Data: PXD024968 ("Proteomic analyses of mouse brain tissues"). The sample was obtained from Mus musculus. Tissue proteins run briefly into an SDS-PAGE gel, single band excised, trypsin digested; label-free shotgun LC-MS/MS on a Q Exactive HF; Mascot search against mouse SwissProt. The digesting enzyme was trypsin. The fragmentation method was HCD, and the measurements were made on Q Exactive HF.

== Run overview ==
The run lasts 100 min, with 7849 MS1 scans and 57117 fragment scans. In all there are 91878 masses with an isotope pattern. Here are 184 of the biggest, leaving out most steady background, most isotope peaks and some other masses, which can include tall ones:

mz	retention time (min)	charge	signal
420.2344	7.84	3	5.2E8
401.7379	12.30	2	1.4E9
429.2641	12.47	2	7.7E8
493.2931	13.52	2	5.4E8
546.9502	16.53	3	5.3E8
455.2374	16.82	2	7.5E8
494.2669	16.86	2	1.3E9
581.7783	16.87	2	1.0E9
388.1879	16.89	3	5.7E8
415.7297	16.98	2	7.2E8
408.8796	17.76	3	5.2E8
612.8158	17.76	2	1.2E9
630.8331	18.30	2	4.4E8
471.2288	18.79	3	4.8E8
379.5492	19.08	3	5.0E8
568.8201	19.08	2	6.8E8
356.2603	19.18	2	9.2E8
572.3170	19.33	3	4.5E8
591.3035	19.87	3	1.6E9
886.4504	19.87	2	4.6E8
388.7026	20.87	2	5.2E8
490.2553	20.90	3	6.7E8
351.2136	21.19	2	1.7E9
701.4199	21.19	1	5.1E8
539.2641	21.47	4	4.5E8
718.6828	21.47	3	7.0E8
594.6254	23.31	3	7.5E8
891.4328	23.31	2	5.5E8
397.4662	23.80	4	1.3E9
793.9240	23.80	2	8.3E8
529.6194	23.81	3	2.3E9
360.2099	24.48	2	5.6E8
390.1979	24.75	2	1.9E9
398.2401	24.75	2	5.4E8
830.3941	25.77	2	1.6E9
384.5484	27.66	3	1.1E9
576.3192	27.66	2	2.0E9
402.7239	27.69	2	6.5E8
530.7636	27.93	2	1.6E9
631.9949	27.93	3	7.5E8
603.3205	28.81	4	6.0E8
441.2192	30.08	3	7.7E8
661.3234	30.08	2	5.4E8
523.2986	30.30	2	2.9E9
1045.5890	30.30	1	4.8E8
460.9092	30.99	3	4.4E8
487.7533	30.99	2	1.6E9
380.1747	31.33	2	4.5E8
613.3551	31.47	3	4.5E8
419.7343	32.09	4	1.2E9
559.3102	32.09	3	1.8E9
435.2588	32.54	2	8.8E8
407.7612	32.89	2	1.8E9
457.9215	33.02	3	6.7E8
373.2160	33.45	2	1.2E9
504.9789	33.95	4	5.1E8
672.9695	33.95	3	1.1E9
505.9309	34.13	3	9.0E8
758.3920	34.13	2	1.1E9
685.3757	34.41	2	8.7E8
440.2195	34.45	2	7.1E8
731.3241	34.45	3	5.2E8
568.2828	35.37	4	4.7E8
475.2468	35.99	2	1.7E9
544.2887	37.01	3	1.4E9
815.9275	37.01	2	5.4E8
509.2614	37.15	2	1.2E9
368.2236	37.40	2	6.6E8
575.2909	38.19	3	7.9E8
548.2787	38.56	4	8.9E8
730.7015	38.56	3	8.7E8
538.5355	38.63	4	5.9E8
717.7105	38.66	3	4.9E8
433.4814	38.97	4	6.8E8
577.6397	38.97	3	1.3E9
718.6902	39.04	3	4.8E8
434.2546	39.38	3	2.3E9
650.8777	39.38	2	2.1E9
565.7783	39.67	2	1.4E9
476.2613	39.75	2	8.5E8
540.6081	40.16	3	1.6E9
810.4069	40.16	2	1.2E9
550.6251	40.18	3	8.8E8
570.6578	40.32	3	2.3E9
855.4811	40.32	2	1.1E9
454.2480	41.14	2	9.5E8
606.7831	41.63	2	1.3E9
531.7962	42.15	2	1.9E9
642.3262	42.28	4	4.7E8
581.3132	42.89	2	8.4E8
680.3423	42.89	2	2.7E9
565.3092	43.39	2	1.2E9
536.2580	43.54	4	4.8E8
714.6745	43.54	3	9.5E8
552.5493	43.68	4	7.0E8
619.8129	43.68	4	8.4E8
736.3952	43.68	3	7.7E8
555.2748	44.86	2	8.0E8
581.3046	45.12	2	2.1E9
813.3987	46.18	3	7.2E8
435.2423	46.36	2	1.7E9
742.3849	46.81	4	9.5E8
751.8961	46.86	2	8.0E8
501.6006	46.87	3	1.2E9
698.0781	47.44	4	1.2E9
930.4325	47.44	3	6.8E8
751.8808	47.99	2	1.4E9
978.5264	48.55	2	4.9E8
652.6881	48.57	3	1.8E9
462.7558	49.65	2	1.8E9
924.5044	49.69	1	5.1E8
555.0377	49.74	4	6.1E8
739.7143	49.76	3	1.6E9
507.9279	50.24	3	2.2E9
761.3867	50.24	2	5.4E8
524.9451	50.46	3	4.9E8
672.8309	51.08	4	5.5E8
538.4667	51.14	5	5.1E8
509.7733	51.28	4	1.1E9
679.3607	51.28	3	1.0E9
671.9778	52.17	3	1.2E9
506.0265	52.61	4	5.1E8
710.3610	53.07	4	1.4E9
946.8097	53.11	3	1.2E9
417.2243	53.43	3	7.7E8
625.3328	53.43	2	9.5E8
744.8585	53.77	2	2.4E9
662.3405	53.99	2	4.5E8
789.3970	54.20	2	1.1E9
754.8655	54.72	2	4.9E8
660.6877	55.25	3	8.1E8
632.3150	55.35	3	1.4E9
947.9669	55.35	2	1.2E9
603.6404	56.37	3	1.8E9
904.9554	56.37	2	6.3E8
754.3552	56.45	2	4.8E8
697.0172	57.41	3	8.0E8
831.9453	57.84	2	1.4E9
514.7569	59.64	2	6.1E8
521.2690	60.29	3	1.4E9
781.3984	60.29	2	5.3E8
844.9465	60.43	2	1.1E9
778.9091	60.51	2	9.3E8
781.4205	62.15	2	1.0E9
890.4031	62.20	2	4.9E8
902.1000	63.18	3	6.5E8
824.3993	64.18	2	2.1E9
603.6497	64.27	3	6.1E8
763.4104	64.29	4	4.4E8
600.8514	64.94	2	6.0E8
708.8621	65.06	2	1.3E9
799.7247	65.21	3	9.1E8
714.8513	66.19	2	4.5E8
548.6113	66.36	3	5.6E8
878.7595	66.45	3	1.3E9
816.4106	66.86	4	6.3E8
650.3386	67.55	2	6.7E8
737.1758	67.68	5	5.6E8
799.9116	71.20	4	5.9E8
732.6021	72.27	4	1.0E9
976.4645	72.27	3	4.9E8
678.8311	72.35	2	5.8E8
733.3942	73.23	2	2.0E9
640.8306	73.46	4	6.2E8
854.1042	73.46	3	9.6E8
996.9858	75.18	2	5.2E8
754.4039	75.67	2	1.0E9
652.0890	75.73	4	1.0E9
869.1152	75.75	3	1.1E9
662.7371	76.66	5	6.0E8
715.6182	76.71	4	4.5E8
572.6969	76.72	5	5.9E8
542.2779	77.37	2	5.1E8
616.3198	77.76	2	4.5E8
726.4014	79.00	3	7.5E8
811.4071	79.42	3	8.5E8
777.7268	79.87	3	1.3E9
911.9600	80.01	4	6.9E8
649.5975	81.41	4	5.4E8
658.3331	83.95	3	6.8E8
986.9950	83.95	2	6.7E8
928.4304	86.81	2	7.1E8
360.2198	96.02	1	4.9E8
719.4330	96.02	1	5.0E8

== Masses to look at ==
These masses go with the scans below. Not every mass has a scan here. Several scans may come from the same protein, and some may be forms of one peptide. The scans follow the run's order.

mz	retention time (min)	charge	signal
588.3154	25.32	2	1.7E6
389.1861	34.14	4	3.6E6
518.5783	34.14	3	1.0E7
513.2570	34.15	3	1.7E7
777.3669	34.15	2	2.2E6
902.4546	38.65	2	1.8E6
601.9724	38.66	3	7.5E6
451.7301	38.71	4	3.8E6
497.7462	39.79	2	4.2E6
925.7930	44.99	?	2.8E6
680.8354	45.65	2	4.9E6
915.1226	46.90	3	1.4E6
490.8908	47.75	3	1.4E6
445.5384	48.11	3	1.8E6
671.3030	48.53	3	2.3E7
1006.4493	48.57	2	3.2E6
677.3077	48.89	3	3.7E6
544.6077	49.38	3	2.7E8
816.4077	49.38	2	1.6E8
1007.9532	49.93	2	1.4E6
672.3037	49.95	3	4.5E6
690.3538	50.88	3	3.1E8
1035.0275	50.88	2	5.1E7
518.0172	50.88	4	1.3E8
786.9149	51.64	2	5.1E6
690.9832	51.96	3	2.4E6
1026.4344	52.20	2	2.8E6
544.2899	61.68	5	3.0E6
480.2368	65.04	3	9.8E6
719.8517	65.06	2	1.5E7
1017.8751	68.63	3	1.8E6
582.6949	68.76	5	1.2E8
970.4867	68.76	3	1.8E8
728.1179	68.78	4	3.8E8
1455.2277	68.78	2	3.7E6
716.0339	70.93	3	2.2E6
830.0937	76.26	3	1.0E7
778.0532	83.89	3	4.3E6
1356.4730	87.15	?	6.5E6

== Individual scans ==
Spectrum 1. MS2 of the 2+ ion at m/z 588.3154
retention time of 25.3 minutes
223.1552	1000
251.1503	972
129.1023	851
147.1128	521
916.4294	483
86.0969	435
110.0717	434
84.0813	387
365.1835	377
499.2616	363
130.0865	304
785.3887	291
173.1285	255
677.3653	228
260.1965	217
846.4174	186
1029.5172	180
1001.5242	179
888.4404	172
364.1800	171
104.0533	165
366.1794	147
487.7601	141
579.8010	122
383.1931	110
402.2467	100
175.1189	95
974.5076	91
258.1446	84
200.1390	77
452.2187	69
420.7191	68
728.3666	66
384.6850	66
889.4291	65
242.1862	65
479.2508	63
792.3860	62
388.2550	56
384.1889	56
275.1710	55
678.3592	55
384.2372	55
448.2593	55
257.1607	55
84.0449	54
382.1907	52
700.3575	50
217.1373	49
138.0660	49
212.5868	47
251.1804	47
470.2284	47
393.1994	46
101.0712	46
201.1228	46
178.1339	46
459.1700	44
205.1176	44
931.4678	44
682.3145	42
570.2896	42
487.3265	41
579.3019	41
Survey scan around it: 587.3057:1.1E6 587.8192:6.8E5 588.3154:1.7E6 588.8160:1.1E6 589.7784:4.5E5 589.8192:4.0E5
Best candidate: NLRN[Deamidated]TQGMLK [firm, 98%]
Source protein: Myosin-4 (Myh4, Q5SX39)
Peaks accounted for: 84.0449 [imm Q-NH3] | 84.0813 [imm K-NH3] | 86.0969 [imm L/I] | 101.0712 [imm Q] | 104.0533 [imm M] | 129.1023 [y1-H2O] | 130.0865 [y1-NH3] | 147.1128 [y1] | 200.1390 [a2] | 242.1862 [y2-H2O] | 260.1965 [y2] | 384.1889 [b7-H2O(2+)] | 384.2372 [b3] | 384.6850 [b7-NH3(2+)] | 393.1994 [b7(2+)] | 448.2593 [y4] | 499.2616 [b4] | 579.3019 [precursor-H2O(2+)] | 579.8010 [precursor-NH3(2+)] | 677.3653 [y6] | 728.3666 [b6] | 785.3887 [b7] | 792.3860 [y7] | 888.4404 [a8] | 916.4294 [b8] | 931.4678 [y8-NH3] | 1001.5242 [a9] | 1029.5172 [b9]

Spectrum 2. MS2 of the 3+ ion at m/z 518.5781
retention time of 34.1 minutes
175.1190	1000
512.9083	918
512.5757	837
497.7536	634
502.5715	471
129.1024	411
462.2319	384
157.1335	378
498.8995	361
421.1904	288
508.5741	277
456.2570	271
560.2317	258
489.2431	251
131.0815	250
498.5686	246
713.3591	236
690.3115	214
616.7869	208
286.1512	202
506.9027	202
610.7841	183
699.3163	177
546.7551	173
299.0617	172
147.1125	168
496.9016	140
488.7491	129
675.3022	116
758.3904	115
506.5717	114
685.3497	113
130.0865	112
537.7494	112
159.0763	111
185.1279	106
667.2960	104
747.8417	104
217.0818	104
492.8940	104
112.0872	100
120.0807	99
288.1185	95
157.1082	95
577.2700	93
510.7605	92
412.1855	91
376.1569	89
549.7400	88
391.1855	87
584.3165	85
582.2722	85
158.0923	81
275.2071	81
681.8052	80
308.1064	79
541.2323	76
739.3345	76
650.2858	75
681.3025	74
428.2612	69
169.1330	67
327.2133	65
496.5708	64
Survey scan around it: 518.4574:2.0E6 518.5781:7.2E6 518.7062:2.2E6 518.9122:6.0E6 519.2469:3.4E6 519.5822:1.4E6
Best candidate: RVAEQELLDASER + a calcium ion in place of two protons (+37.947 Da) (site open) [good, 90%]
Source protein: Myosin-4 (Myh4, Q5SX39)
Peaks accounted for: 112.0872 [imm R-NH3] | 120.0807 [b2-NH3(2+)] | 131.0815 [internal AS-CO] | 157.1082 [y1-H2O] | 158.0923 [y1-NH3] | 159.0763 [internal AS] | 175.1190 [y1] | 217.0818 [internal SE] | 286.1512 [y2-H2O] | 288.1185 [internal ASE] | 308.1064 [y5(2+)] | 327.2133 [b3] | 412.1855 [y7-H2O(2+)] | 421.1904 [y7(2+)] | 428.2612 [a4] | 456.2570 [b4] | 462.2319 [y4] | 512.5757 [precursor-H2O(3+)] | 512.9083 [precursor-NH3(3+)] | 537.7494 [b9-H2O(2+)] | 541.2323 [y9-NH3(2+)] | 546.7551 [b9(2+)] | 549.7400 [y9(2+)] | 582.2722 [b10(2+)] | 584.3165 [b5] | 616.7869 [b11-H2O(2+)] | 681.3025 [b12-H2O(2+)] | 681.8052 [b12-H2O(2+) iso1] | 690.3115 [b12(2+)] | 699.3163 [y12(2+)] | 713.3591 [b6]

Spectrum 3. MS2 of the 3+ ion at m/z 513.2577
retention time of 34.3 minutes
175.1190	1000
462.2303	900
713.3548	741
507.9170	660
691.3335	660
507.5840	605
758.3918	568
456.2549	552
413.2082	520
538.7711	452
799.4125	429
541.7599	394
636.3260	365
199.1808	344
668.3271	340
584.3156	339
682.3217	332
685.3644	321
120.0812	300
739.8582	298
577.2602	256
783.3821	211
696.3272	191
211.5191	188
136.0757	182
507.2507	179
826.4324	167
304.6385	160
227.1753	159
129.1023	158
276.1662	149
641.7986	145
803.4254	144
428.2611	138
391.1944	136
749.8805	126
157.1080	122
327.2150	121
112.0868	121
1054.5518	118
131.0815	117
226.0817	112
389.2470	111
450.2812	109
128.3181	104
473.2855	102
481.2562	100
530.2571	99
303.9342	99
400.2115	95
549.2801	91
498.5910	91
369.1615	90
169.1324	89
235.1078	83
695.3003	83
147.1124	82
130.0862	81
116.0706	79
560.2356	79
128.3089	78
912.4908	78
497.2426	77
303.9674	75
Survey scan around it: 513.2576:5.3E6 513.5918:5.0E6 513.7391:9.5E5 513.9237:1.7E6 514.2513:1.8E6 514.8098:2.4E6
Best candidate: none found

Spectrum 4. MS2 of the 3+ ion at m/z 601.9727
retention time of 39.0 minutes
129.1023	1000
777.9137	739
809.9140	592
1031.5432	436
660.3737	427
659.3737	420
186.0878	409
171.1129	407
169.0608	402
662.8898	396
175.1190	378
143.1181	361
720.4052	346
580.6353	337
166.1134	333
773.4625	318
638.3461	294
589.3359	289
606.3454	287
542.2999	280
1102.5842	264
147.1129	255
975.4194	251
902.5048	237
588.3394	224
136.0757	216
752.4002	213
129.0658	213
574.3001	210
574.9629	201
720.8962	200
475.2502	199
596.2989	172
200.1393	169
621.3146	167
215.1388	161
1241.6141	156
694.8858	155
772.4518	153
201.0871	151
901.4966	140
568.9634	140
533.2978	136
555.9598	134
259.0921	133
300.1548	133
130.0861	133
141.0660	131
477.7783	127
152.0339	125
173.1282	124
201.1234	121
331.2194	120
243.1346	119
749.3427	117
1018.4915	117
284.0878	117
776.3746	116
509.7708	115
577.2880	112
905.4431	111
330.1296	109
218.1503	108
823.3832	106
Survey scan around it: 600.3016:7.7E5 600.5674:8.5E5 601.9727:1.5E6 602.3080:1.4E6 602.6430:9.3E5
Best candidate: GQDDLKEQLAM[Oxidation]VERR [firm, 99%]
Source protein: Myosin-4 (Myh4, Q5SX39)
Peaks accounted for: 166.1134 [y2(2+)] | 169.0608 [b2-NH3] | 175.1190 [y1] | 186.0878 [b2] | 284.0878 [b3-NH3] | 331.2194 [y2] | 477.7783 [y8-CH4SO(2+)] | 509.7708 [y8(2+)] | 542.2999 [y4-NH3] | 574.3001 [y9(2+)] | 580.6353 [precursor-CH4SO(3+)] | 596.2989 [precursor-NH3(3+)] | 606.3454 [y10-CH4SO(2+)] | 638.3461 [y10(2+)] | 662.8898 [y11-CH4SO(2+)] | 694.8858 [y11(2+)] | 720.4052 [y12-CH4SO(2+)] | 752.4002 [y12(2+)] | 777.9137 [y13-CH4SO(2+)] | 809.9140 [y13(2+)]

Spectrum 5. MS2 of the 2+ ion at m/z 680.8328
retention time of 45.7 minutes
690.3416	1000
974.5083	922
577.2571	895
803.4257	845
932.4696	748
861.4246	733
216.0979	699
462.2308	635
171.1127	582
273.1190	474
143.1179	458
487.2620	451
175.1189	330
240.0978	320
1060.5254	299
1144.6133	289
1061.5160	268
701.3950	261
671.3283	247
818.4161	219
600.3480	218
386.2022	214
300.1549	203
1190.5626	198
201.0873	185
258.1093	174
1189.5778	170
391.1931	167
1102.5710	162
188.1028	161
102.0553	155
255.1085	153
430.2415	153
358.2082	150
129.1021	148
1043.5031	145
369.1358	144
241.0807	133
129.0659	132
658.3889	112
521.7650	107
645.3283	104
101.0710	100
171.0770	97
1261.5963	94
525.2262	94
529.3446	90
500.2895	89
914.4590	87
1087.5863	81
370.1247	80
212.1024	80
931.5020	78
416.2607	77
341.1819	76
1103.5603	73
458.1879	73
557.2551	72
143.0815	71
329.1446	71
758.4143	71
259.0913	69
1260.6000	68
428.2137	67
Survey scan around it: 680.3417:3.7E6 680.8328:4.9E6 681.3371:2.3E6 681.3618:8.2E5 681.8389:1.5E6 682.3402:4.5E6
Best candidate: VAEQELLDASER via the M+1 peak [fair, 80%] or VAEQ[Deamidated]ELLDASER [speculative, 10%]
Deamidation and a 13C precursor both add about 1 Da.
Source protein: Myosin-4 (Myh4, Q5SX39)
Peaks accounted for (best match): 101.0710 [imm Q] | 102.0553 [imm E] | 143.1179 [a2] | 171.1127 [b2] | 175.1189 [y1] | 201.0873 [internal AE] | 240.0978 [internal EQ-H2O] | 258.1093 [internal EQ] | 300.1549 [b3] | 329.1446 [internal AEQ] | 391.1931 [y3] | 428.2137 [b4] | 458.1879 [internal AEQE] | 462.2308 [y4] | 521.7650 [y9-H2O(2+)] | 557.2551 [b5] | 577.2571 [y5] | 690.3416 [y6] | 803.4257 [y7] | 914.4590 [y8-H2O] | 932.4696 [y8] | 1043.5031 [y9-NH3] | 1060.5254 [y9] | 1189.5778 [y10] | 1260.6000 [y11] | 1261.5963 [y11 iso1]

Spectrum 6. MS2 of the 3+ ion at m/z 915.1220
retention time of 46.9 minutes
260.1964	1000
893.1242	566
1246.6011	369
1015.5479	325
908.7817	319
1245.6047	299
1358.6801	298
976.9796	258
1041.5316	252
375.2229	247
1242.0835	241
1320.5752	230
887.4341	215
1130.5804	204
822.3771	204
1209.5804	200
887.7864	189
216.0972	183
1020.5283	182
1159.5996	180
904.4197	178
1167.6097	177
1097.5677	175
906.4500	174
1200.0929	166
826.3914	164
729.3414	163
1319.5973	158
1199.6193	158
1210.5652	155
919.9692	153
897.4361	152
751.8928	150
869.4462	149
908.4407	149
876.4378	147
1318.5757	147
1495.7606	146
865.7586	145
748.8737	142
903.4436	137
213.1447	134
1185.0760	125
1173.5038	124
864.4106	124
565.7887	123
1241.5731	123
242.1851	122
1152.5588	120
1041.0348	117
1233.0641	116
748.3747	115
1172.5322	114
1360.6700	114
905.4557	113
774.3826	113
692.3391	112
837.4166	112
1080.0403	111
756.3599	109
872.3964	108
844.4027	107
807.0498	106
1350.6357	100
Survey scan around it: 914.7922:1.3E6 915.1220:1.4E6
Best candidate: NTQGM[Oxidation]LKDTQLHLDDALRGQDDLK via the M+2 peak [firm, 99%]
Source protein: Myosin-4 (Myh4, Q5SX39)
Peaks accounted for: 216.0972 [b2] | 242.1851 [y2-H2O] | 260.1964 [y2] | 375.2229 [y3] | 565.7887 [y10(2+)] | 692.3391 [b12(2+)] | 748.3747 [y13(2+)] | 748.8737 [b13(2+)] | 876.4378 [y23(3+)] | 893.1242 [precursor-CH4SO(3+)] | 904.4197 [b8] | 908.4407 [precursor-H2O(3+)] | 908.7817 [precursor-NH3(3+)] | 976.9796 [y17(2+)] | 1015.5479 [y9] | 1041.0348 [y18(2+)] | 1041.5316 [y18(2+) iso1] | 1097.5677 [y19(2+)] | 1130.5804 [y10] | 1167.6097 [y21-CH4SO(2+)] | 1199.6193 [y21(2+)] | 1233.0641 [b22-NH3(2+)] | 1241.5731 [b22(2+)] | 1242.0835 [b22(2+) iso1] | 1245.6047 [y11] | 1246.6011 [b11] | 1358.6801 [y12] | 1495.7606 [y13]

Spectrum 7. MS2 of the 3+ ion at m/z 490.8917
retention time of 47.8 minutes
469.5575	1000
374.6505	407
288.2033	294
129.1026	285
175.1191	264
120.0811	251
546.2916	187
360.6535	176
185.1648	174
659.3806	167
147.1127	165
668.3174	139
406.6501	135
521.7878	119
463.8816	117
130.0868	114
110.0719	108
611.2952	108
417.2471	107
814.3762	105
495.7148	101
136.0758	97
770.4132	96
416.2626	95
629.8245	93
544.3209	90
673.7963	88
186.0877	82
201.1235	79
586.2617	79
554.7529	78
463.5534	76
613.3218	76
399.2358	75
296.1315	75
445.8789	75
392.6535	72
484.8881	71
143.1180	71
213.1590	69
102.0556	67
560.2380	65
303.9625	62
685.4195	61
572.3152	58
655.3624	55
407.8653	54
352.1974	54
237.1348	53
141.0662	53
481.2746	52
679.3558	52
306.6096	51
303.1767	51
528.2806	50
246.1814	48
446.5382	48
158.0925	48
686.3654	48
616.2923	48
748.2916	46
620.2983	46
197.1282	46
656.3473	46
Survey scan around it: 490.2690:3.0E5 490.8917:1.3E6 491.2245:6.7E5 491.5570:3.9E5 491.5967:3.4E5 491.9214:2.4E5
Best candidate: ANLM[Oxidation]QAEIEELR with a calcium ion in place of two protons (+37.947 Da) (unlocalised) [good, 90%]
Source protein: Myosin-4 (Myh4, Q5SX39)
Peaks accounted for: 102.0556 [imm E] | 158.0925 [a2] | 175.1191 [y1] | 186.0877 [b2] | 288.2033 [y2] | 399.2358 [y3-H2O] | 417.2471 [y3] | 469.5575 [precursor-CH4SO(3+)] | 484.8881 [precursor-H2O(3+)] | 528.2806 [y4-H2O] | 546.2916 [y4] | 659.3806 [y5] | 748.2916 [b7-CH4SO]

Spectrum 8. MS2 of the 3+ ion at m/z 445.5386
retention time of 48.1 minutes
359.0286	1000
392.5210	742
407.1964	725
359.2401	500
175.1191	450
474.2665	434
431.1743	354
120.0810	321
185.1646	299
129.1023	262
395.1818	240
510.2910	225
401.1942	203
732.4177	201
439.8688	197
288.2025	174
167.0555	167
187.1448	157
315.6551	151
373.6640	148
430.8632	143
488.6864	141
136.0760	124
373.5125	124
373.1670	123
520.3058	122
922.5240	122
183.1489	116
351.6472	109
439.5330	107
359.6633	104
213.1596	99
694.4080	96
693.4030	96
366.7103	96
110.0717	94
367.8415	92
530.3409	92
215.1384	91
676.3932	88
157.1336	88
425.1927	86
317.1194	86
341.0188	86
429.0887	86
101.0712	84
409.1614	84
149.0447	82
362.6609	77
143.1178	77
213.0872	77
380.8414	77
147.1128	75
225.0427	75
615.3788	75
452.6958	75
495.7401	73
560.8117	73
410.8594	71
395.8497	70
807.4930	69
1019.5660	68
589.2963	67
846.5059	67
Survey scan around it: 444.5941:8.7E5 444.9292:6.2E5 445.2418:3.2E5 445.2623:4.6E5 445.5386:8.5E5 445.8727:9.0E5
Best candidate: no confident match

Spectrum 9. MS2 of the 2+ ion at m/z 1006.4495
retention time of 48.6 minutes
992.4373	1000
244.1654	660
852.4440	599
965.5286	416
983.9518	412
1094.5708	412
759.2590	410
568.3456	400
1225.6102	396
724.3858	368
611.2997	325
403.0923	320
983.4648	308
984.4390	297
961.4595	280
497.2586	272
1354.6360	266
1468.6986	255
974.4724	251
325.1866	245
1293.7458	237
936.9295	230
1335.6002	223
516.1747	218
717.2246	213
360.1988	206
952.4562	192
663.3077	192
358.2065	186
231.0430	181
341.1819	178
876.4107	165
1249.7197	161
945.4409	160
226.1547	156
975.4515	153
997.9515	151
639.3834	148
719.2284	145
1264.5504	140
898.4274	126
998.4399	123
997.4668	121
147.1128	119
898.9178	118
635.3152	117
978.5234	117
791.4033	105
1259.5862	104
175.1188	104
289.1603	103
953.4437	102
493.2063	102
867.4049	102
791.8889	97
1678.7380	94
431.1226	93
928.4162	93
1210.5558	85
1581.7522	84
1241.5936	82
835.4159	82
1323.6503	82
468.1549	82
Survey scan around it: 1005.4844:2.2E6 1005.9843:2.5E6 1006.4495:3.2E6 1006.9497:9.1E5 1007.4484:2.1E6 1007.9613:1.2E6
Best candidate: M[Oxidation]E[Dehydrated]GDLNEMEIQLNHANR [tentative, 45%] or M[Oxidation]EGD[Dehydrated]LNEMEIQLNHANR [tentative, 40%]
Localization is not certain.
Source protein: Myosin-4 (Myh4, Q5SX39) (or a close relative)
Peaks accounted for (best match): 175.1188 [y1] | 289.1603 [y2] | 360.1988 [y3] | 431.1226 [b4] | 497.2586 [y4] | 611.2997 [y5] | 724.3858 [y6] | 835.4159 [y7-NH3] | 852.4440 [y7] | 965.5286 [y8] | 1094.5708 [y9] | 1225.6102 [y10] | 1468.6986 [y12]

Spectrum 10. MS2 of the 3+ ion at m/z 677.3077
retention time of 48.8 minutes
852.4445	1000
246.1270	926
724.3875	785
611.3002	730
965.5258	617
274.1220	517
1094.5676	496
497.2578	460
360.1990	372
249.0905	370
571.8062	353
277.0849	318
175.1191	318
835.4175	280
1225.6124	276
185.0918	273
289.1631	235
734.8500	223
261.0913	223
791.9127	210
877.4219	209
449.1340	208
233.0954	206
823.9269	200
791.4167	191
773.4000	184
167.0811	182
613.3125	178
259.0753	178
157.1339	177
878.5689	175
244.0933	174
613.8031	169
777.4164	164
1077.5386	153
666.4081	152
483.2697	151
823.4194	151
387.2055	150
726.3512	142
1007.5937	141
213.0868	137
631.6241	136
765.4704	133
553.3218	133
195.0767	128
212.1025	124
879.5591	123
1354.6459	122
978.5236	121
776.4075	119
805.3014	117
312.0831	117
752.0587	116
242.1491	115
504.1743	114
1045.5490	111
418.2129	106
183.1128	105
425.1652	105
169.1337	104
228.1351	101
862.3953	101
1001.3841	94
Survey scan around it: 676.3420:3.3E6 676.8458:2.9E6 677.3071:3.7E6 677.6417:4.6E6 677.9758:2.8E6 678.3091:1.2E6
Best candidate: M[Oxidation]EGDLNEMEIQLNHANR [firm, 99%]
Source protein: Myosin-4 (Myh4, Q5SX39) (or a close relative)
Peaks accounted for: 175.1191 [y1] | 213.0868 [b2-CH4SO] | 228.1351 [internal LN] | 233.0954 [internal EM-CO] | 242.1491 [internal IQ] | 244.0933 [internal NE] | 249.0905 [a2] | 259.0753 [b2-H2O] | 261.0913 [internal EM] | 277.0849 [b2] | 289.1631 [y2] | 360.1990 [y3] | 418.2129 [y7-NH3(2+)] | 449.1340 [b4] | 483.2697 [y8(2+)] | 497.2578 [y4] | 504.1743 [internal NEME] | 611.3002 [y5] | 613.3125 [y10(2+)] | 724.3875 [y6] | 734.8500 [y12(2+)] | 805.3014 [b7] | 835.4175 [y7-NH3] | 852.4445 [y7] | 877.4219 [y15(2+)] | 965.5258 [y8] | 1001.3841 [b9-CH4SO] | 1077.5386 [y9-NH3] | 1094.5676 [y9] | 1225.6124 [y10] | 1354.6459 [y11]

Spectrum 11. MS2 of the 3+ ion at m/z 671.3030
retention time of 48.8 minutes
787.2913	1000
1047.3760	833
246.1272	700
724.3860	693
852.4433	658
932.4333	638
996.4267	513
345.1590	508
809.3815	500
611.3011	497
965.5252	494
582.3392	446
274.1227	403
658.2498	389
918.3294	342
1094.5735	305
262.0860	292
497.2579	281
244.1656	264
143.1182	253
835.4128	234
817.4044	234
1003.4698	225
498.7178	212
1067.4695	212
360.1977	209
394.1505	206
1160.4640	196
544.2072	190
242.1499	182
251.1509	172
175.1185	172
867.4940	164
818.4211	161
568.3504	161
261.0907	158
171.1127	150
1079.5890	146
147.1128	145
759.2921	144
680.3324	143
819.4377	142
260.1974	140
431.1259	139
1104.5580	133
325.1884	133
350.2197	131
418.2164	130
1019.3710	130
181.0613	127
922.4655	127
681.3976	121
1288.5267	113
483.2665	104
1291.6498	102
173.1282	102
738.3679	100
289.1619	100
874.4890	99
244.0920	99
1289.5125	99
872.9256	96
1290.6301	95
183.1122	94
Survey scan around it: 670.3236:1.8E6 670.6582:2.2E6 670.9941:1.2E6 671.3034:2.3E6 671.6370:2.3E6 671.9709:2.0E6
Best candidate: M[Oxidation]E[Dehydrated]GDLNEMEIQLNHANR [tentative, 45%] or M[Oxidation]EGD[Dehydrated]LNEMEIQLNHANR [tentative, 40%]
Localization is not certain.
Source protein: Myosin-4 (Myh4, Q5SX39) (or a close relative)
Peaks accounted for (best match): 175.1185 [y1] | 242.1499 [internal IQ] | 244.0920 [internal NE] | 261.0907 [internal EM] | 289.1619 [y2] | 360.1977 [y3] | 418.2164 [y7-NH3(2+)] | 431.1259 [b4] | 483.2665 [y8(2+)] | 497.2579 [y4] | 544.2072 [b5] | 611.3011 [y5] | 658.2498 [b6] | 724.3860 [y6] | 787.2913 [b7] | 835.4128 [y7-NH3] | 852.4433 [y7] | 918.3294 [b8] | 965.5252 [y8] | 1047.3760 [b9] | 1094.5735 [y9] | 1160.4640 [b10] | 1288.5267 [b11]

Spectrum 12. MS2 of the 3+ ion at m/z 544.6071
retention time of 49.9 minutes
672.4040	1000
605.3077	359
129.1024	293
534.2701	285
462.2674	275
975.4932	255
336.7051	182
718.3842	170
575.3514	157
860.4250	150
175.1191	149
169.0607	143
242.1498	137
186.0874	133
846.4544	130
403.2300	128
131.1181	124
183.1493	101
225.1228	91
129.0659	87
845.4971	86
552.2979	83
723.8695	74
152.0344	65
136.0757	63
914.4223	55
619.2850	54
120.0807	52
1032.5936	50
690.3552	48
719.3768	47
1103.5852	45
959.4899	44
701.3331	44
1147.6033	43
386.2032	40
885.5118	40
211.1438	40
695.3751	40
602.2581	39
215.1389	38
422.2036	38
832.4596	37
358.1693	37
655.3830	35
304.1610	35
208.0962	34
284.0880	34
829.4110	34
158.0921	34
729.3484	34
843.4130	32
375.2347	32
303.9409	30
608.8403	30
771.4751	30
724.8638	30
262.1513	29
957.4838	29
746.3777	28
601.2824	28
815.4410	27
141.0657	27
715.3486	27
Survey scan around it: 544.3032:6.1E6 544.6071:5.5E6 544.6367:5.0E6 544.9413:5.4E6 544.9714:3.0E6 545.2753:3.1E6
Against scan 4, the neutral mass is about 172.10 Da lighter. Recurring here: scan 4's b2 and y1. Moved by the same mass, divided by the ion's charge: that scan's y10(2+) to 552.2979 (y9(2+) here), y11(2+) to 608.8403 (y10(2+) here), y13(2+) to 723.8695 (y12(2+) here).
Best candidate: GQDDLKEQLAMVER [firm, 99%]
Source protein: Myosin-4 (Myh4, Q5SX39)
Peaks accounted for: 158.0921 [a2] | 169.0607 [b2-NH3] | 175.1191 [y1] | 186.0874 [b2] | 284.0880 [b3-NH3] | 304.1610 [y2] | 386.2032 [y3-NH3] | 403.2300 [y3] | 534.2701 [y4] | 552.2979 [y9(2+)] | 605.3077 [y5] | 608.8403 [y10(2+)] | 715.3486 [y12-NH3(2+)] | 723.8695 [y12(2+)] | 729.3484 [b13(2+)] | 846.4544 [y7] | 914.4223 [b8] | 957.4838 [y8-H2O] | 975.4932 [y8] | 1103.5852 [y9]
Probable co-eluting peptide: LQGGKDFNVPLSISR/3 at m/z 544.30, with 242.1498 [b2] | 262.1513 [y2] | 375.2347 [y3] | 462.2674 [y4] | 575.3514 [y5] | 672.4040 [y6] | 771.4751 [y7] | 860.4250 [b8] | 885.5118 [y8] | 959.4899 [b9] | 1147.6033 [y10]

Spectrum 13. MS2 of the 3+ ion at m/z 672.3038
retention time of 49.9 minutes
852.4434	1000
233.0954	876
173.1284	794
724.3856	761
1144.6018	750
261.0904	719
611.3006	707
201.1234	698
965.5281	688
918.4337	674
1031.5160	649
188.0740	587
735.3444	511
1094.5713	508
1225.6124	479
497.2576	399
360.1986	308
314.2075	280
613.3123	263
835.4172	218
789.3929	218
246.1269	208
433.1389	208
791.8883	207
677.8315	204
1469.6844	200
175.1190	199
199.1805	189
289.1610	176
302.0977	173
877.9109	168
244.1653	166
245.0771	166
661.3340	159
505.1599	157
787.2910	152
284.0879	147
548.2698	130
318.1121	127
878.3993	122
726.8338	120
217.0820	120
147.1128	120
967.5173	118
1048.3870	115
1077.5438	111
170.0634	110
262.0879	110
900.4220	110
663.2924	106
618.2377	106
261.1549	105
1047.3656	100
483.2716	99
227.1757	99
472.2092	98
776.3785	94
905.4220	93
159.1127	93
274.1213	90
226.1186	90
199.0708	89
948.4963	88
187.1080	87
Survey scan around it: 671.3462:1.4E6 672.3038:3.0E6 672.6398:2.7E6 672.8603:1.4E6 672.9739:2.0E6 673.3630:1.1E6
Against scan 10, the neutral mass is about 15.01 Da lighter. Recurring here: that scan's y5, y6, y7, y8, y8(2+), y9, y10 and y10(2+).
Best candidate: MEGDLN[Deamidated]EMEIQLNHANR [firm, 99%]
Source protein: Myosin-4 (Myh4, Q5SX39) (or a close relative)
Peaks accounted for: 175.1190 [y1] | 217.0820 [internal N[Deamidated]E-CO] | 233.0954 [a2] | 245.0771 [internal N[Deamidated]E] | 261.0904 [b2] | 284.0879 [internal EGD-H2O] | 289.1610 [y2] | 302.0977 [internal EGD] | 318.1121 [b3] | 360.1986 [y3] | 433.1389 [b4] | 483.2716 [y8(2+)] | 497.2576 [y4] | 505.1599 [internal N[Deamidated]EME] | 611.3006 [y5] | 613.3123 [y10(2+)] | 677.8315 [y11(2+)] | 724.3856 [y6] | 726.8338 [y12-NH3(2+)] | 735.3444 [y12(2+)] | 791.8883 [y13(2+)] | 835.4172 [y7-NH3] | 852.4434 [y7] | 877.9109 [y15(2+)] | 948.4963 [y8-NH3] | 965.5281 [y8] | 1077.5438 [y9-NH3] | 1094.5713 [y9] | 1225.6124 [y10] | 1469.6844 [y12]

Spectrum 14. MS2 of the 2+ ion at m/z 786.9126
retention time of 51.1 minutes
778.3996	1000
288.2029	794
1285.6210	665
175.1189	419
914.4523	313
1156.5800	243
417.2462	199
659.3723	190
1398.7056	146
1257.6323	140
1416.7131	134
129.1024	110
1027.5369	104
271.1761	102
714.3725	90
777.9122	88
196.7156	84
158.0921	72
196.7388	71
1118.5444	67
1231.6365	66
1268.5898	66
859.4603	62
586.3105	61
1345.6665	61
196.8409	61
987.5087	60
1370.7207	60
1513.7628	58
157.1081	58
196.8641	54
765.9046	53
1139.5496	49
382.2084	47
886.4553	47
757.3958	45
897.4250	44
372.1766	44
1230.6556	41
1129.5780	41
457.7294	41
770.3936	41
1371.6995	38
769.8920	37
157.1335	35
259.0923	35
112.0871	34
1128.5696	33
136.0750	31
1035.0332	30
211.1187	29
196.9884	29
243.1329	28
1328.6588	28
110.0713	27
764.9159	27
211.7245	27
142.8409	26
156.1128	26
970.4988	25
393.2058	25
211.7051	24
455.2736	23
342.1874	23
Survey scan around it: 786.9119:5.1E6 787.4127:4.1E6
Compared with scan 7, the neutral mass is about 102.16 Da heavier. Shared peaks include scan 7's y1, y2, y3 and y5.
Best candidate: RANLMQAEIEELR [firm, 99%]
Source protein: Myosin-4 (Myh4, Q5SX39)
Peaks accounted for: 112.0871 [imm R-NH3] | 157.1081 [y1-H2O] | 158.0921 [y1-NH3] | 175.1189 [y1] | 211.1187 [b2-NH3] | 243.1329 [internal EI] | 259.0923 [internal EE] | 271.1761 [y2-NH3] | 288.2029 [y2] | 342.1874 [b3] | 372.1766 [internal EIE] | 393.2058 [b7(2+)] | 417.2462 [y3] | 455.2736 [b4] | 457.7294 [b8(2+)] | 586.3105 [b5] | 659.3723 [y5] | 714.3725 [b6] | 777.9122 [precursor-H2O(2+)] | 778.3996 [precursor-NH3(2+)] | 859.4603 [y7] | 886.4553 [a8] | 897.4250 [b8-NH3] | 914.4523 [b8] | 987.5087 [y8] | 1027.5369 [b9] | 1118.5444 [y9] | 1139.5496 [b10-NH3] | 1156.5800 [b10] | 1231.6365 [y10] | 1257.6323 [a11] | 1268.5898 [b11-NH3] | 1285.6210 [b11] | 1328.6588 [y11-NH3] | 1345.6665 [y11] | 1398.7056 [b12] | 1416.7131 [y12]

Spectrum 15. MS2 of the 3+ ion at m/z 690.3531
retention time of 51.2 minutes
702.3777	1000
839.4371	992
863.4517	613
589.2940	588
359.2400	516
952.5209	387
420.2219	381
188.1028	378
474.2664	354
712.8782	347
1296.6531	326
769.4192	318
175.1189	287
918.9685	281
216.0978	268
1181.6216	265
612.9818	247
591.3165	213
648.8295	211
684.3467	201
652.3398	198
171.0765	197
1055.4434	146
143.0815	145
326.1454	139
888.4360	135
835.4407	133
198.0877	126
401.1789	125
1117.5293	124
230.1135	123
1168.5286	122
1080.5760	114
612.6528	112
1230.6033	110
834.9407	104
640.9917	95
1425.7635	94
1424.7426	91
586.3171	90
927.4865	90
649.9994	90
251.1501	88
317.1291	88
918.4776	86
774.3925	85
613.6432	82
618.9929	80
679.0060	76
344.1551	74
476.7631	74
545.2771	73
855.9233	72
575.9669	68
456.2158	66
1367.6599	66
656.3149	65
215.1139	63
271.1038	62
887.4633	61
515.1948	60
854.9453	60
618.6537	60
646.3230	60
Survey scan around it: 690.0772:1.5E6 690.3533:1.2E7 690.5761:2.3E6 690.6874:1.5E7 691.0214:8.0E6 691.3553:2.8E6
Best candidate: NTQGMLKDTQLHLDDALR [firm, 99%]
Source protein: Myosin-4 (Myh4, Q5SX39)
Peaks accounted for: 175.1189 [y1] | 188.1028 [a2] | 198.0877 [b2-H2O] | 216.0978 [b2] | 230.1135 [internal TQ] | 251.1501 [internal LH] | 317.1291 [internal QGM] | 326.1454 [b3-H2O] | 344.1551 [b3] | 359.2400 [y3] | 401.1789 [b4] | 420.2219 [y7(2+)] | 474.2664 [y4] | 476.7631 [y8(2+)] | 515.1948 [b5-NH3] | 575.9669 [y15(3+)] | 589.2940 [y5] | 591.3165 [y10(2+)] | 618.6537 [y16(3+)] | 618.9929 [y16(3+) iso1] | 648.8295 [y11(2+)] | 652.3398 [y17(3+)] | 684.3467 [b12(2+)] | 702.3777 [y6] | 712.8782 [y12(2+)] | 769.4192 [y13(2+)] | 834.9407 [y14(2+)] | 835.4407 [y14(2+) iso1] | 839.4371 [y7] | 854.9453 [y15-NH3(2+)] | 863.4517 [y15(2+)] | 918.4776 [y16-H2O(2+)] | 918.9685 [y16-NH3(2+)] | 927.4865 [y16(2+)] | 952.5209 [y8] | 1080.5760 [y9] | 1117.5293 [b10] | 1181.6216 [y10] | 1230.6033 [b11] | 1296.6531 [y11] | 1424.7426 [y12]

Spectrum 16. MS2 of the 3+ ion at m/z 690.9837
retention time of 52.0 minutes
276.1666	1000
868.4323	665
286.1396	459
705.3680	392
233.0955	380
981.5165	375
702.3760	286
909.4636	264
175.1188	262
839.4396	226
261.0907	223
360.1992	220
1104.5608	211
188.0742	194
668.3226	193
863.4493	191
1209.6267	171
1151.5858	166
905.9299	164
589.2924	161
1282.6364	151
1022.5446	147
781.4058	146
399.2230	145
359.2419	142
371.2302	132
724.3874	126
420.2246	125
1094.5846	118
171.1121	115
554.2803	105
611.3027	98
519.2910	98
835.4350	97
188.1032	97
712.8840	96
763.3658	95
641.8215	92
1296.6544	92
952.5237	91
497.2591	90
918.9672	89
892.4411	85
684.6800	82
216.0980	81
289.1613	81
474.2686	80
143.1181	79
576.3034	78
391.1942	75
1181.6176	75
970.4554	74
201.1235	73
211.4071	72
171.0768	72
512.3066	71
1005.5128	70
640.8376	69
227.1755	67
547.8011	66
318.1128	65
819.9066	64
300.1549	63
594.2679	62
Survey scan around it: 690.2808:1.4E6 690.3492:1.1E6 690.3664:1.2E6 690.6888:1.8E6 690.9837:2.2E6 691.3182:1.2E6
Compared with scan 10, the neutral mass is about 41.03 Da heavier. Recurring here: scan 10's y1, y2 and y3. Shifted by that mass: that scan's b2 to 318.1128 (b3 here).
Best candidate: MEGDLNEMEIQLNH[Carbamidomethyl]ANR [fair, 70%]
Source protein: Myosin-4 (Myh4, Q5SX39) (or a close relative), if the peptide is right
Peaks accounted for: 175.1188 [y1] | 233.0955 [a2] | 261.0907 [b2] | 286.1396 [internal GDL] | 289.1613 [y2] | 318.1128 [b3] | 360.1992 [y3] | 554.2803 [y4] | 576.3034 [y9(2+)] | 641.8215 [y10(2+)] | 668.3226 [y5] | 763.3658 [y12(2+)] | 781.4058 [y6] | 819.9066 [y13(2+)] | 892.4411 [y7-NH3] | 905.9299 [y15(2+)] | 909.4636 [y7] | 970.4554 [y16(2+)] | 1005.5128 [y8-NH3] | 1022.5446 [y8] | 1151.5858 [y9] | 1282.6364 [y10]

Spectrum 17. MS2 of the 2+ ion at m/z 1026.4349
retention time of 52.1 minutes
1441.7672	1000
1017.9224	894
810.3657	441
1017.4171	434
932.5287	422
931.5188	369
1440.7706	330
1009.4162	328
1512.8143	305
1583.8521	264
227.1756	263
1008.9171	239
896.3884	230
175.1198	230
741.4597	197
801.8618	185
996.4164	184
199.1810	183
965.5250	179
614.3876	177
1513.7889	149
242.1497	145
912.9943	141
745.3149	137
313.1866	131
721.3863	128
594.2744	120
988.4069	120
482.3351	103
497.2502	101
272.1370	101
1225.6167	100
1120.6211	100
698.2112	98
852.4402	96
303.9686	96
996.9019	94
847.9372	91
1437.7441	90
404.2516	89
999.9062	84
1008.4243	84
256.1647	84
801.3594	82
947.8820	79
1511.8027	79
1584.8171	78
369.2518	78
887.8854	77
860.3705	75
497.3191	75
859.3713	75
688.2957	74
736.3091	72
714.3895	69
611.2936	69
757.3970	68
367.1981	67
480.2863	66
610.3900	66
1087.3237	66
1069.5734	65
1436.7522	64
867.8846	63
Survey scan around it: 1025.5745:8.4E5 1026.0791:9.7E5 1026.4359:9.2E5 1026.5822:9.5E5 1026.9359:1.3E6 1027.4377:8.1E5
Best candidate: no reliable match

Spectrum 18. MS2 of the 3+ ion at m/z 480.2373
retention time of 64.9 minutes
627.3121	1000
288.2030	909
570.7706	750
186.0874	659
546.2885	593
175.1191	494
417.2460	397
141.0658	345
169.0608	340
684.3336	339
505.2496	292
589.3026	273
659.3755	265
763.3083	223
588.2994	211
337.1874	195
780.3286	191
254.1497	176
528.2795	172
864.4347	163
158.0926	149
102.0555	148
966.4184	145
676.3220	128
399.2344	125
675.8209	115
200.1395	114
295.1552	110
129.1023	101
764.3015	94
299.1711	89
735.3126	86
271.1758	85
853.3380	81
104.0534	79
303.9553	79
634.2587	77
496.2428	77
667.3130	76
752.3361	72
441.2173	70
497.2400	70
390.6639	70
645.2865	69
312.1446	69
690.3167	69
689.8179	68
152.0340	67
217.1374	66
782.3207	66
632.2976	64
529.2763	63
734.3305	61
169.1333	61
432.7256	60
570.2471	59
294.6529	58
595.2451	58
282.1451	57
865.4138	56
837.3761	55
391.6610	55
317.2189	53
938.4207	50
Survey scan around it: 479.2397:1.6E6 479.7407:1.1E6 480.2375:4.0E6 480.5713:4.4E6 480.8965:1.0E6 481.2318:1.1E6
Compared with scan 14, the neutral mass is about 134.12 Da lighter. Shared peaks include that scan's y1, y2, y3 and y5. Moved by the same mass: scan 14's b8 to 780.3286 (b7 here).
Best candidate: ANLMQAEIEELR, carrying a sodium ion in place of a proton (+21.982 Da) at an undetermined site [good, 90%]
Source protein: Myosin-4 (Myh4, Q5SX39)
Peaks accounted for: 102.0555 [imm E] | 104.0534 [imm M] | 158.0926 [a2] | 169.0608 [b2-NH3] | 175.1191 [y1] | 186.0874 [b2] | 271.1758 [a3] | 282.1451 [b3-NH3] | 288.2030 [y2] | 299.1711 [b3] | 399.2344 [y3-H2O] | 417.2460 [y3] | 441.2173 [y7(2+)] | 496.2428 [y8-H2O(2+)] | 505.2496 [y8(2+)] | 528.2795 [y4-H2O] | 546.2885 [y4] | 570.7706 [y9(2+)] | 627.3121 [y10(2+)] | 659.3755 [y5] | 675.8209 [y11-NH3(2+)] | 676.3220 [y11-NH3(2+) iso1] | 684.3336 [y11(2+)] | 752.3361 [a7] | 763.3083 [b7-NH3] | 780.3286 [b7]

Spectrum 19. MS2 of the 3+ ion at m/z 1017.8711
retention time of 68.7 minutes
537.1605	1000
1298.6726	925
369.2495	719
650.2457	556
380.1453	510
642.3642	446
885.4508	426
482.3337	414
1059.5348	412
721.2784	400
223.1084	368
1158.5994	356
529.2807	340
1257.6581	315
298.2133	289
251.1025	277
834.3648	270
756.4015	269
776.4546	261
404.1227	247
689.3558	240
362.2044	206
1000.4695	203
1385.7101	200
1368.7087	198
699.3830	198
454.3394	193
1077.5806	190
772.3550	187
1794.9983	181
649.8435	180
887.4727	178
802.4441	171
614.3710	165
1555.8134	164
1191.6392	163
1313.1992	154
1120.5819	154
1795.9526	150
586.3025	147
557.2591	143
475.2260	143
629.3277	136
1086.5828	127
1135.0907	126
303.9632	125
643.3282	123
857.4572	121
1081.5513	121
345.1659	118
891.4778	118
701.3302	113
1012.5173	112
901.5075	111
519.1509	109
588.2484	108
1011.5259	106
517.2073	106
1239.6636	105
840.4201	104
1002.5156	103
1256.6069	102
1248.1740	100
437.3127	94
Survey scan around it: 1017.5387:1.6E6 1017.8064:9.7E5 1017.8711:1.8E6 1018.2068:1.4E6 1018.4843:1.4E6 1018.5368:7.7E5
Best candidate: VAEQELLDASERVQLLHTQN[Deamidated]TSLINTK [good, 85%]
Source protein: Myosin-4 (Myh4, Q5SX39)
Peaks accounted for: 362.2044 [y3] | 557.2591 [b5] | 629.3277 [y11(2+)] | 776.4546 [y7] | 891.4778 [y8] | 1002.5156 [y9-NH3] | 1077.5806 [y19(2+)] | 1120.5819 [y10] | 1135.0907 [y20(2+)] | 1191.6392 [y21(2+)] | 1239.6636 [y22-NH3(2+)] | 1248.1740 [y22(2+)] | 1257.6581 [y11]

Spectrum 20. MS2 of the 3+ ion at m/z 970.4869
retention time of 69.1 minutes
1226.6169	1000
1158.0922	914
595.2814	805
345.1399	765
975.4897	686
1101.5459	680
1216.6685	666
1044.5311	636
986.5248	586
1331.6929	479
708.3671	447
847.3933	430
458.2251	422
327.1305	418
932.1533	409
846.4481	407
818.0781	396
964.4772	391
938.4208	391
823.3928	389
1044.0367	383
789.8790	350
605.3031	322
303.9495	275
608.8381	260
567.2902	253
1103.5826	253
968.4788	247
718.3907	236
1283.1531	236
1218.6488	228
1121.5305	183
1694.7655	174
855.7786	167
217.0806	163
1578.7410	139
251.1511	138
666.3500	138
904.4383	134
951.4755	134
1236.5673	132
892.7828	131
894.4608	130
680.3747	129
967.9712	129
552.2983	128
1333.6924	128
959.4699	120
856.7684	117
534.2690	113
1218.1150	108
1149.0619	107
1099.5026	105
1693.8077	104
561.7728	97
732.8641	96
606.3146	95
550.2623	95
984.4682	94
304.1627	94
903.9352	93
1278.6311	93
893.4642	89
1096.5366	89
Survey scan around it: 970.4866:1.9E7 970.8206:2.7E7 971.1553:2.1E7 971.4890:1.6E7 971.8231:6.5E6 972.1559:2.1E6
Relative to scan 12, the neutral mass is about 1277.64 Da heavier. Recurring here: that scan's y2, y4, y5, y7, y8, y9, y9(2+) and y10(2+).
Best candidate: DTQLHLDDALRGQDDLKEQLAMVER [firm, 99%]
Source protein: Myosin-4 (Myh4, Q5SX39)
Peaks accounted for: 217.0806 [b2] | 251.1511 [internal LH] | 304.1627 [y2] | 327.1305 [b3-H2O] | 345.1399 [b3] | 458.2251 [b4] | 534.2690 [y4] | 552.2983 [y9(2+)] | 561.7728 [b10(2+)] | 567.2902 [a5] | 595.2814 [b5] | 605.3031 [y5] | 608.8381 [y10(2+)] | 666.3500 [y11(2+)] | 680.3747 [a6] | 708.3671 [b6] | 718.3907 [y6] | 789.8790 [b14(2+)] | 823.3928 [b7] | 846.4481 [y7] | 847.3933 [b15(2+)] | 855.7786 [y22(3+)] | 894.4608 [y15(2+)] | 903.9352 [b16(2+)] | 904.4383 [b16(2+) iso1] | 938.4208 [b8] | 959.4699 [b17-NH3(2+)] | 964.4772 [precursor-H2O(3+)] | 967.9712 [b17(2+)] | 968.4788 [b17(2+) iso1] | 975.4897 [y8] | 986.5248 [y17(2+)] | 1044.0367 [y18(2+)] | 1044.5311 [y18(2+) iso1] | 1096.5366 [b19(2+)] | 1101.5459 [y19(2+)] | 1103.5826 [y9] | 1149.0619 [y20-H2O(2+)] | 1158.0922 [y20(2+)] | 1216.6685 [y10] | 1218.1150 [y21-NH3(2+)] | 1226.6169 [y21(2+)] | 1278.6311 [b11] | 1283.1531 [y22(2+)] | 1331.6929 [y11] | 1578.7410 [b14]

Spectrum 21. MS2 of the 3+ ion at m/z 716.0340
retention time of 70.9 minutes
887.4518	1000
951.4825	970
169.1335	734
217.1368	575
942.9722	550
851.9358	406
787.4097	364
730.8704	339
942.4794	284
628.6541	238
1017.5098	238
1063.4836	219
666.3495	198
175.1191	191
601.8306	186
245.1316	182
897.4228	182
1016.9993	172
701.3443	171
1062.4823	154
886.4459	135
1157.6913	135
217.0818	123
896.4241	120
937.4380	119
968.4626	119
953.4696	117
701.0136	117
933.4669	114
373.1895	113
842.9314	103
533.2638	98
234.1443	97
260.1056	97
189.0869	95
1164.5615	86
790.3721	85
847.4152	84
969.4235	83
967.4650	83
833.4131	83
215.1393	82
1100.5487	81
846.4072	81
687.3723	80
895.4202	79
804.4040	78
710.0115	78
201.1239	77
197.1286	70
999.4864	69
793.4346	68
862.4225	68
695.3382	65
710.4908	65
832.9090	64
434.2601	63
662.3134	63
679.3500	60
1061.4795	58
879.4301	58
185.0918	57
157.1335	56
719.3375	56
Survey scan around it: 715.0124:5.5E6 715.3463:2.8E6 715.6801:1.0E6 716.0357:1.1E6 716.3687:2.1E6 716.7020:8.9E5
Best candidate: LMQAEIEELRASLEQTER [firm, 99%]
Source protein: Myosin-4 (Myh4, Q5SX39)
Peaks accounted for: 175.1191 [y1] | 201.1239 [internal SL] | 217.1368 [a2] | 245.1316 [b2] | 260.1056 [internal MQ] | 373.1895 [b3] | 533.2638 [y4] | 601.8306 [y10(2+)] | 662.3134 [y5] | 666.3495 [y11(2+)] | 730.8704 [y12(2+)] | 787.4097 [y13(2+)] | 842.9314 [y14-H2O(2+)] | 851.9358 [y14(2+)] | 862.4225 [y7] | 887.4518 [y15(2+)] | 933.4669 [y8] | 942.4794 [y16-H2O(2+)] | 942.9722 [y16-NH3(2+)] | 951.4825 [y16(2+)] | 1016.9993 [y17(2+)] | 1017.5098 [y17(2+) iso1]

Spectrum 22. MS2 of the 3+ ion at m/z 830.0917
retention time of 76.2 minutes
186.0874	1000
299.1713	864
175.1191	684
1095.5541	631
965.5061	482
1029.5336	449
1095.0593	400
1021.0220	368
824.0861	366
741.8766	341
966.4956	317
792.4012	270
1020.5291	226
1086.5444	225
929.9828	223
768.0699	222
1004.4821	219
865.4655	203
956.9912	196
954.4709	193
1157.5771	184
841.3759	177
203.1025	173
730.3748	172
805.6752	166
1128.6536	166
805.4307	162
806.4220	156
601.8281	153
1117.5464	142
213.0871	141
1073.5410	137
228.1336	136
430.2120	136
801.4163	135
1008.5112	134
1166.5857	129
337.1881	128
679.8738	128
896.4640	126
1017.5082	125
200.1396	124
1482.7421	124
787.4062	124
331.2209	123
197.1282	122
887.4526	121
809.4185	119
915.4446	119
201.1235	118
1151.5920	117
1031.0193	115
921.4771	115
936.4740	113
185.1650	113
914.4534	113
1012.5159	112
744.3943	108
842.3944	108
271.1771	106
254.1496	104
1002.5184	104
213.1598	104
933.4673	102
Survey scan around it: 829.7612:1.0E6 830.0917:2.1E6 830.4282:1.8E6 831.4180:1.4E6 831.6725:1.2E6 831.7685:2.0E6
Best candidate: no reliable match

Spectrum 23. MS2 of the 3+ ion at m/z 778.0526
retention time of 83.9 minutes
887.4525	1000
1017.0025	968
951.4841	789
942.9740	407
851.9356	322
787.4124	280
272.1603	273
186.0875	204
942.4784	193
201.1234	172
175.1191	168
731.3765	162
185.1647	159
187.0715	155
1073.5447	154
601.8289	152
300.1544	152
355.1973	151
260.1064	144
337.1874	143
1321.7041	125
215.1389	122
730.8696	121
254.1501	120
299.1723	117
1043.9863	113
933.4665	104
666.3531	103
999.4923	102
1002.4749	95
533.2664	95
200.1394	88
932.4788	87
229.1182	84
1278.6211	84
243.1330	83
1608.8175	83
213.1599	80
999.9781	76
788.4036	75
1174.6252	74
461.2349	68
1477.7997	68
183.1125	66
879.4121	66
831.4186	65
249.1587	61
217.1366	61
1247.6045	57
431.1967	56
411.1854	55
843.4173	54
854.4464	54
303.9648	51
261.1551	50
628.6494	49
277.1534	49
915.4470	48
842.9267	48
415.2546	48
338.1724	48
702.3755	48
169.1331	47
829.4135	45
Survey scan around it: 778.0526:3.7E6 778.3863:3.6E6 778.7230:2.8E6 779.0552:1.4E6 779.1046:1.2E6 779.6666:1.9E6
Compared with scan 21, this peptide measures about 186.06 Da heavier. The peaks in common include that scan's y10(2+), y11(2+), y12(2+), y13(2+), y14(2+), y15(2+), y16(2+) and y17(2+). Shifted by that mass: scan 21's b2 to 431.1967 (b4 here).
Best candidate: AN[Deamidated]LMQAEIEELRASLEQTER [good, 95%]
Source protein: Myosin-4 (Myh4, Q5SX39)
Peaks accounted for: 175.1191 [y1] | 183.1125 [internal SL-H2O] | 187.0715 [b2] | 201.1234 [internal SL] | 215.1389 [internal EI-CO] | 229.1182 [internal N[Deamidated]L] | 243.1330 [internal EI] | 260.1064 [internal MQ] | 272.1603 [a3] | 300.1544 [b3] | 431.1967 [b4] | 533.2664 [y4] | 601.8289 [y10(2+)] | 666.3531 [y11(2+)] | 730.8696 [y12(2+)] | 731.3765 [y12(2+) iso1] | 787.4124 [y13(2+)] | 842.9267 [y14-H2O(2+)] | 843.4173 [y14-NH3(2+)] | 851.9356 [y14(2+)] | 887.4525 [y15(2+)] | 915.4470 [y8-H2O] | 933.4665 [y8] | 942.4784 [y16-H2O(2+)] | 942.9740 [y16-NH3(2+)] | 951.4841 [y16(2+)] | 1017.0025 [y17(2+)] | 1073.5447 [y18(2+)]

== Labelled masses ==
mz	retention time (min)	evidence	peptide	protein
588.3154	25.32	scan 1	NLRN[Deamidated]TQGMLK	Myh4
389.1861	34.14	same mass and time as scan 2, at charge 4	RVAEQELLDASER + a calcium ion in place of two protons (+37.947 Da) (site open)	Myh4
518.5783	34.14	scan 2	RVAEQELLDASER with a calcium ion in place of two protons (+37.947 Da); the site is not settled	Myh4
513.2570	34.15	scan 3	unknown	-
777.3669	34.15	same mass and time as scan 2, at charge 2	RVAEQELLDASER with a calcium ion in place of two protons (+37.947 Da) (unlocalised)	Myh4
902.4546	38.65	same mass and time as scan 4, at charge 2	GQDDLKEQLAM[Oxidation]VERR	Myh4
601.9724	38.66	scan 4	GQDDLKEQLAM[Oxidation]VERR	Myh4
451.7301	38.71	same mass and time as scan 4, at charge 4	GQDDLKEQLAM[Oxidation]VERR	Myh4
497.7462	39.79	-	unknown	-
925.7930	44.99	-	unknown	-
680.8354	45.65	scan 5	VAEQELLDASER via the M+1 peak (uncertain)	Myh4
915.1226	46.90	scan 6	NTQGM[Oxidation]LKDTQLHLDDALRGQDDLK via the M+2 peak	Myh4
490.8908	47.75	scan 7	ANLM[Oxidation]QAEIEELR plus a calcium ion in place of two protons (+37.947 Da), site not determined	Myh4
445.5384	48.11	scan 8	unknown	-
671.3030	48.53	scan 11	M[Oxidation]E[Dehydrated]GDLNEMEIQLNHANR (site uncertain)	Myh4 (or a close relative)
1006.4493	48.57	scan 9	M[Oxidation]E[Dehydrated]GDLNEMEIQLNHANR (site uncertain)	Myh4 (or a close relative)
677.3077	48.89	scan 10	M[Oxidation]EGDLNEMEIQLNHANR	Myh4 (or a close relative)
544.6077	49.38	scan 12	GQDDLKEQLAMVER	Myh4
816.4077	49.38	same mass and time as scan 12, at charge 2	GQDDLKEQLAMVER	Myh4
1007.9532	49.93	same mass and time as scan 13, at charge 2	MEGDLN[Deamidated]EMEIQLNHANR	Myh4 (or a close relative)
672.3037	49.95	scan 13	MEGDLN[Deamidated]EMEIQLNHANR	Myh4 (or a close relative)
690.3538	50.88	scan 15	NTQGMLKDTQLHLDDALR	Myh4
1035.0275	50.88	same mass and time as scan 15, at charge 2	NTQGMLKDTQLHLDDALR	Myh4
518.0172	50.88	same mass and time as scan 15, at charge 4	NTQGMLKDTQLHLDDALR	Myh4
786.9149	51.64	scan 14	RANLMQAEIEELR	Myh4
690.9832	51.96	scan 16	MEGDLNEMEIQLNH[Carbamidomethyl]ANR (uncertain)	Myh4 (or a close relative), if the peptide is right
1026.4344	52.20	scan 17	unknown	-
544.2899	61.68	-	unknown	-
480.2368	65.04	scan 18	ANLMQAEIEELR with a sodium ion in place of a proton (+21.982 Da); the site is not settled	Myh4
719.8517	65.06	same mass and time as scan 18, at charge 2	ANLMQAEIEELR, carrying a sodium ion in place of a proton (+21.982 Da) at an undetermined site	Myh4
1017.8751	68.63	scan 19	VAEQELLDASERVQLLHTQN[Deamidated]TSLINTK	Myh4
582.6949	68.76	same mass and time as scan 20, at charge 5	DTQLHLDDALRGQDDLKEQLAMVER	Myh4
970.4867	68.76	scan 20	DTQLHLDDALRGQDDLKEQLAMVER	Myh4
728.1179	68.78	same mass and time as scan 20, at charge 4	DTQLHLDDALRGQDDLKEQLAMVER	Myh4
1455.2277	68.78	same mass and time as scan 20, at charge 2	DTQLHLDDALRGQDDLKEQLAMVER	Myh4
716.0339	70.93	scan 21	LMQAEIEELRASLEQTER	Myh4
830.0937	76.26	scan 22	unknown	-
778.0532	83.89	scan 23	AN[Deamidated]LMQAEIEELRASLEQTER	Myh4
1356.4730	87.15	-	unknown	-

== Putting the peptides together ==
- Scans 1, 2, 4, 5, 6, 7, 9, 10, 11, 12, 13, 14, 15, 18, 19, 20, 21 and 23: 14 peptides of Myosin-4 (Myh4, Q5SX39). These scans cover residues 1622-1638, 1646-1701 and 1704-1731 of its 1939 residues. 1 of the peptides could also come from a close relative. Scan 16 may belong here too.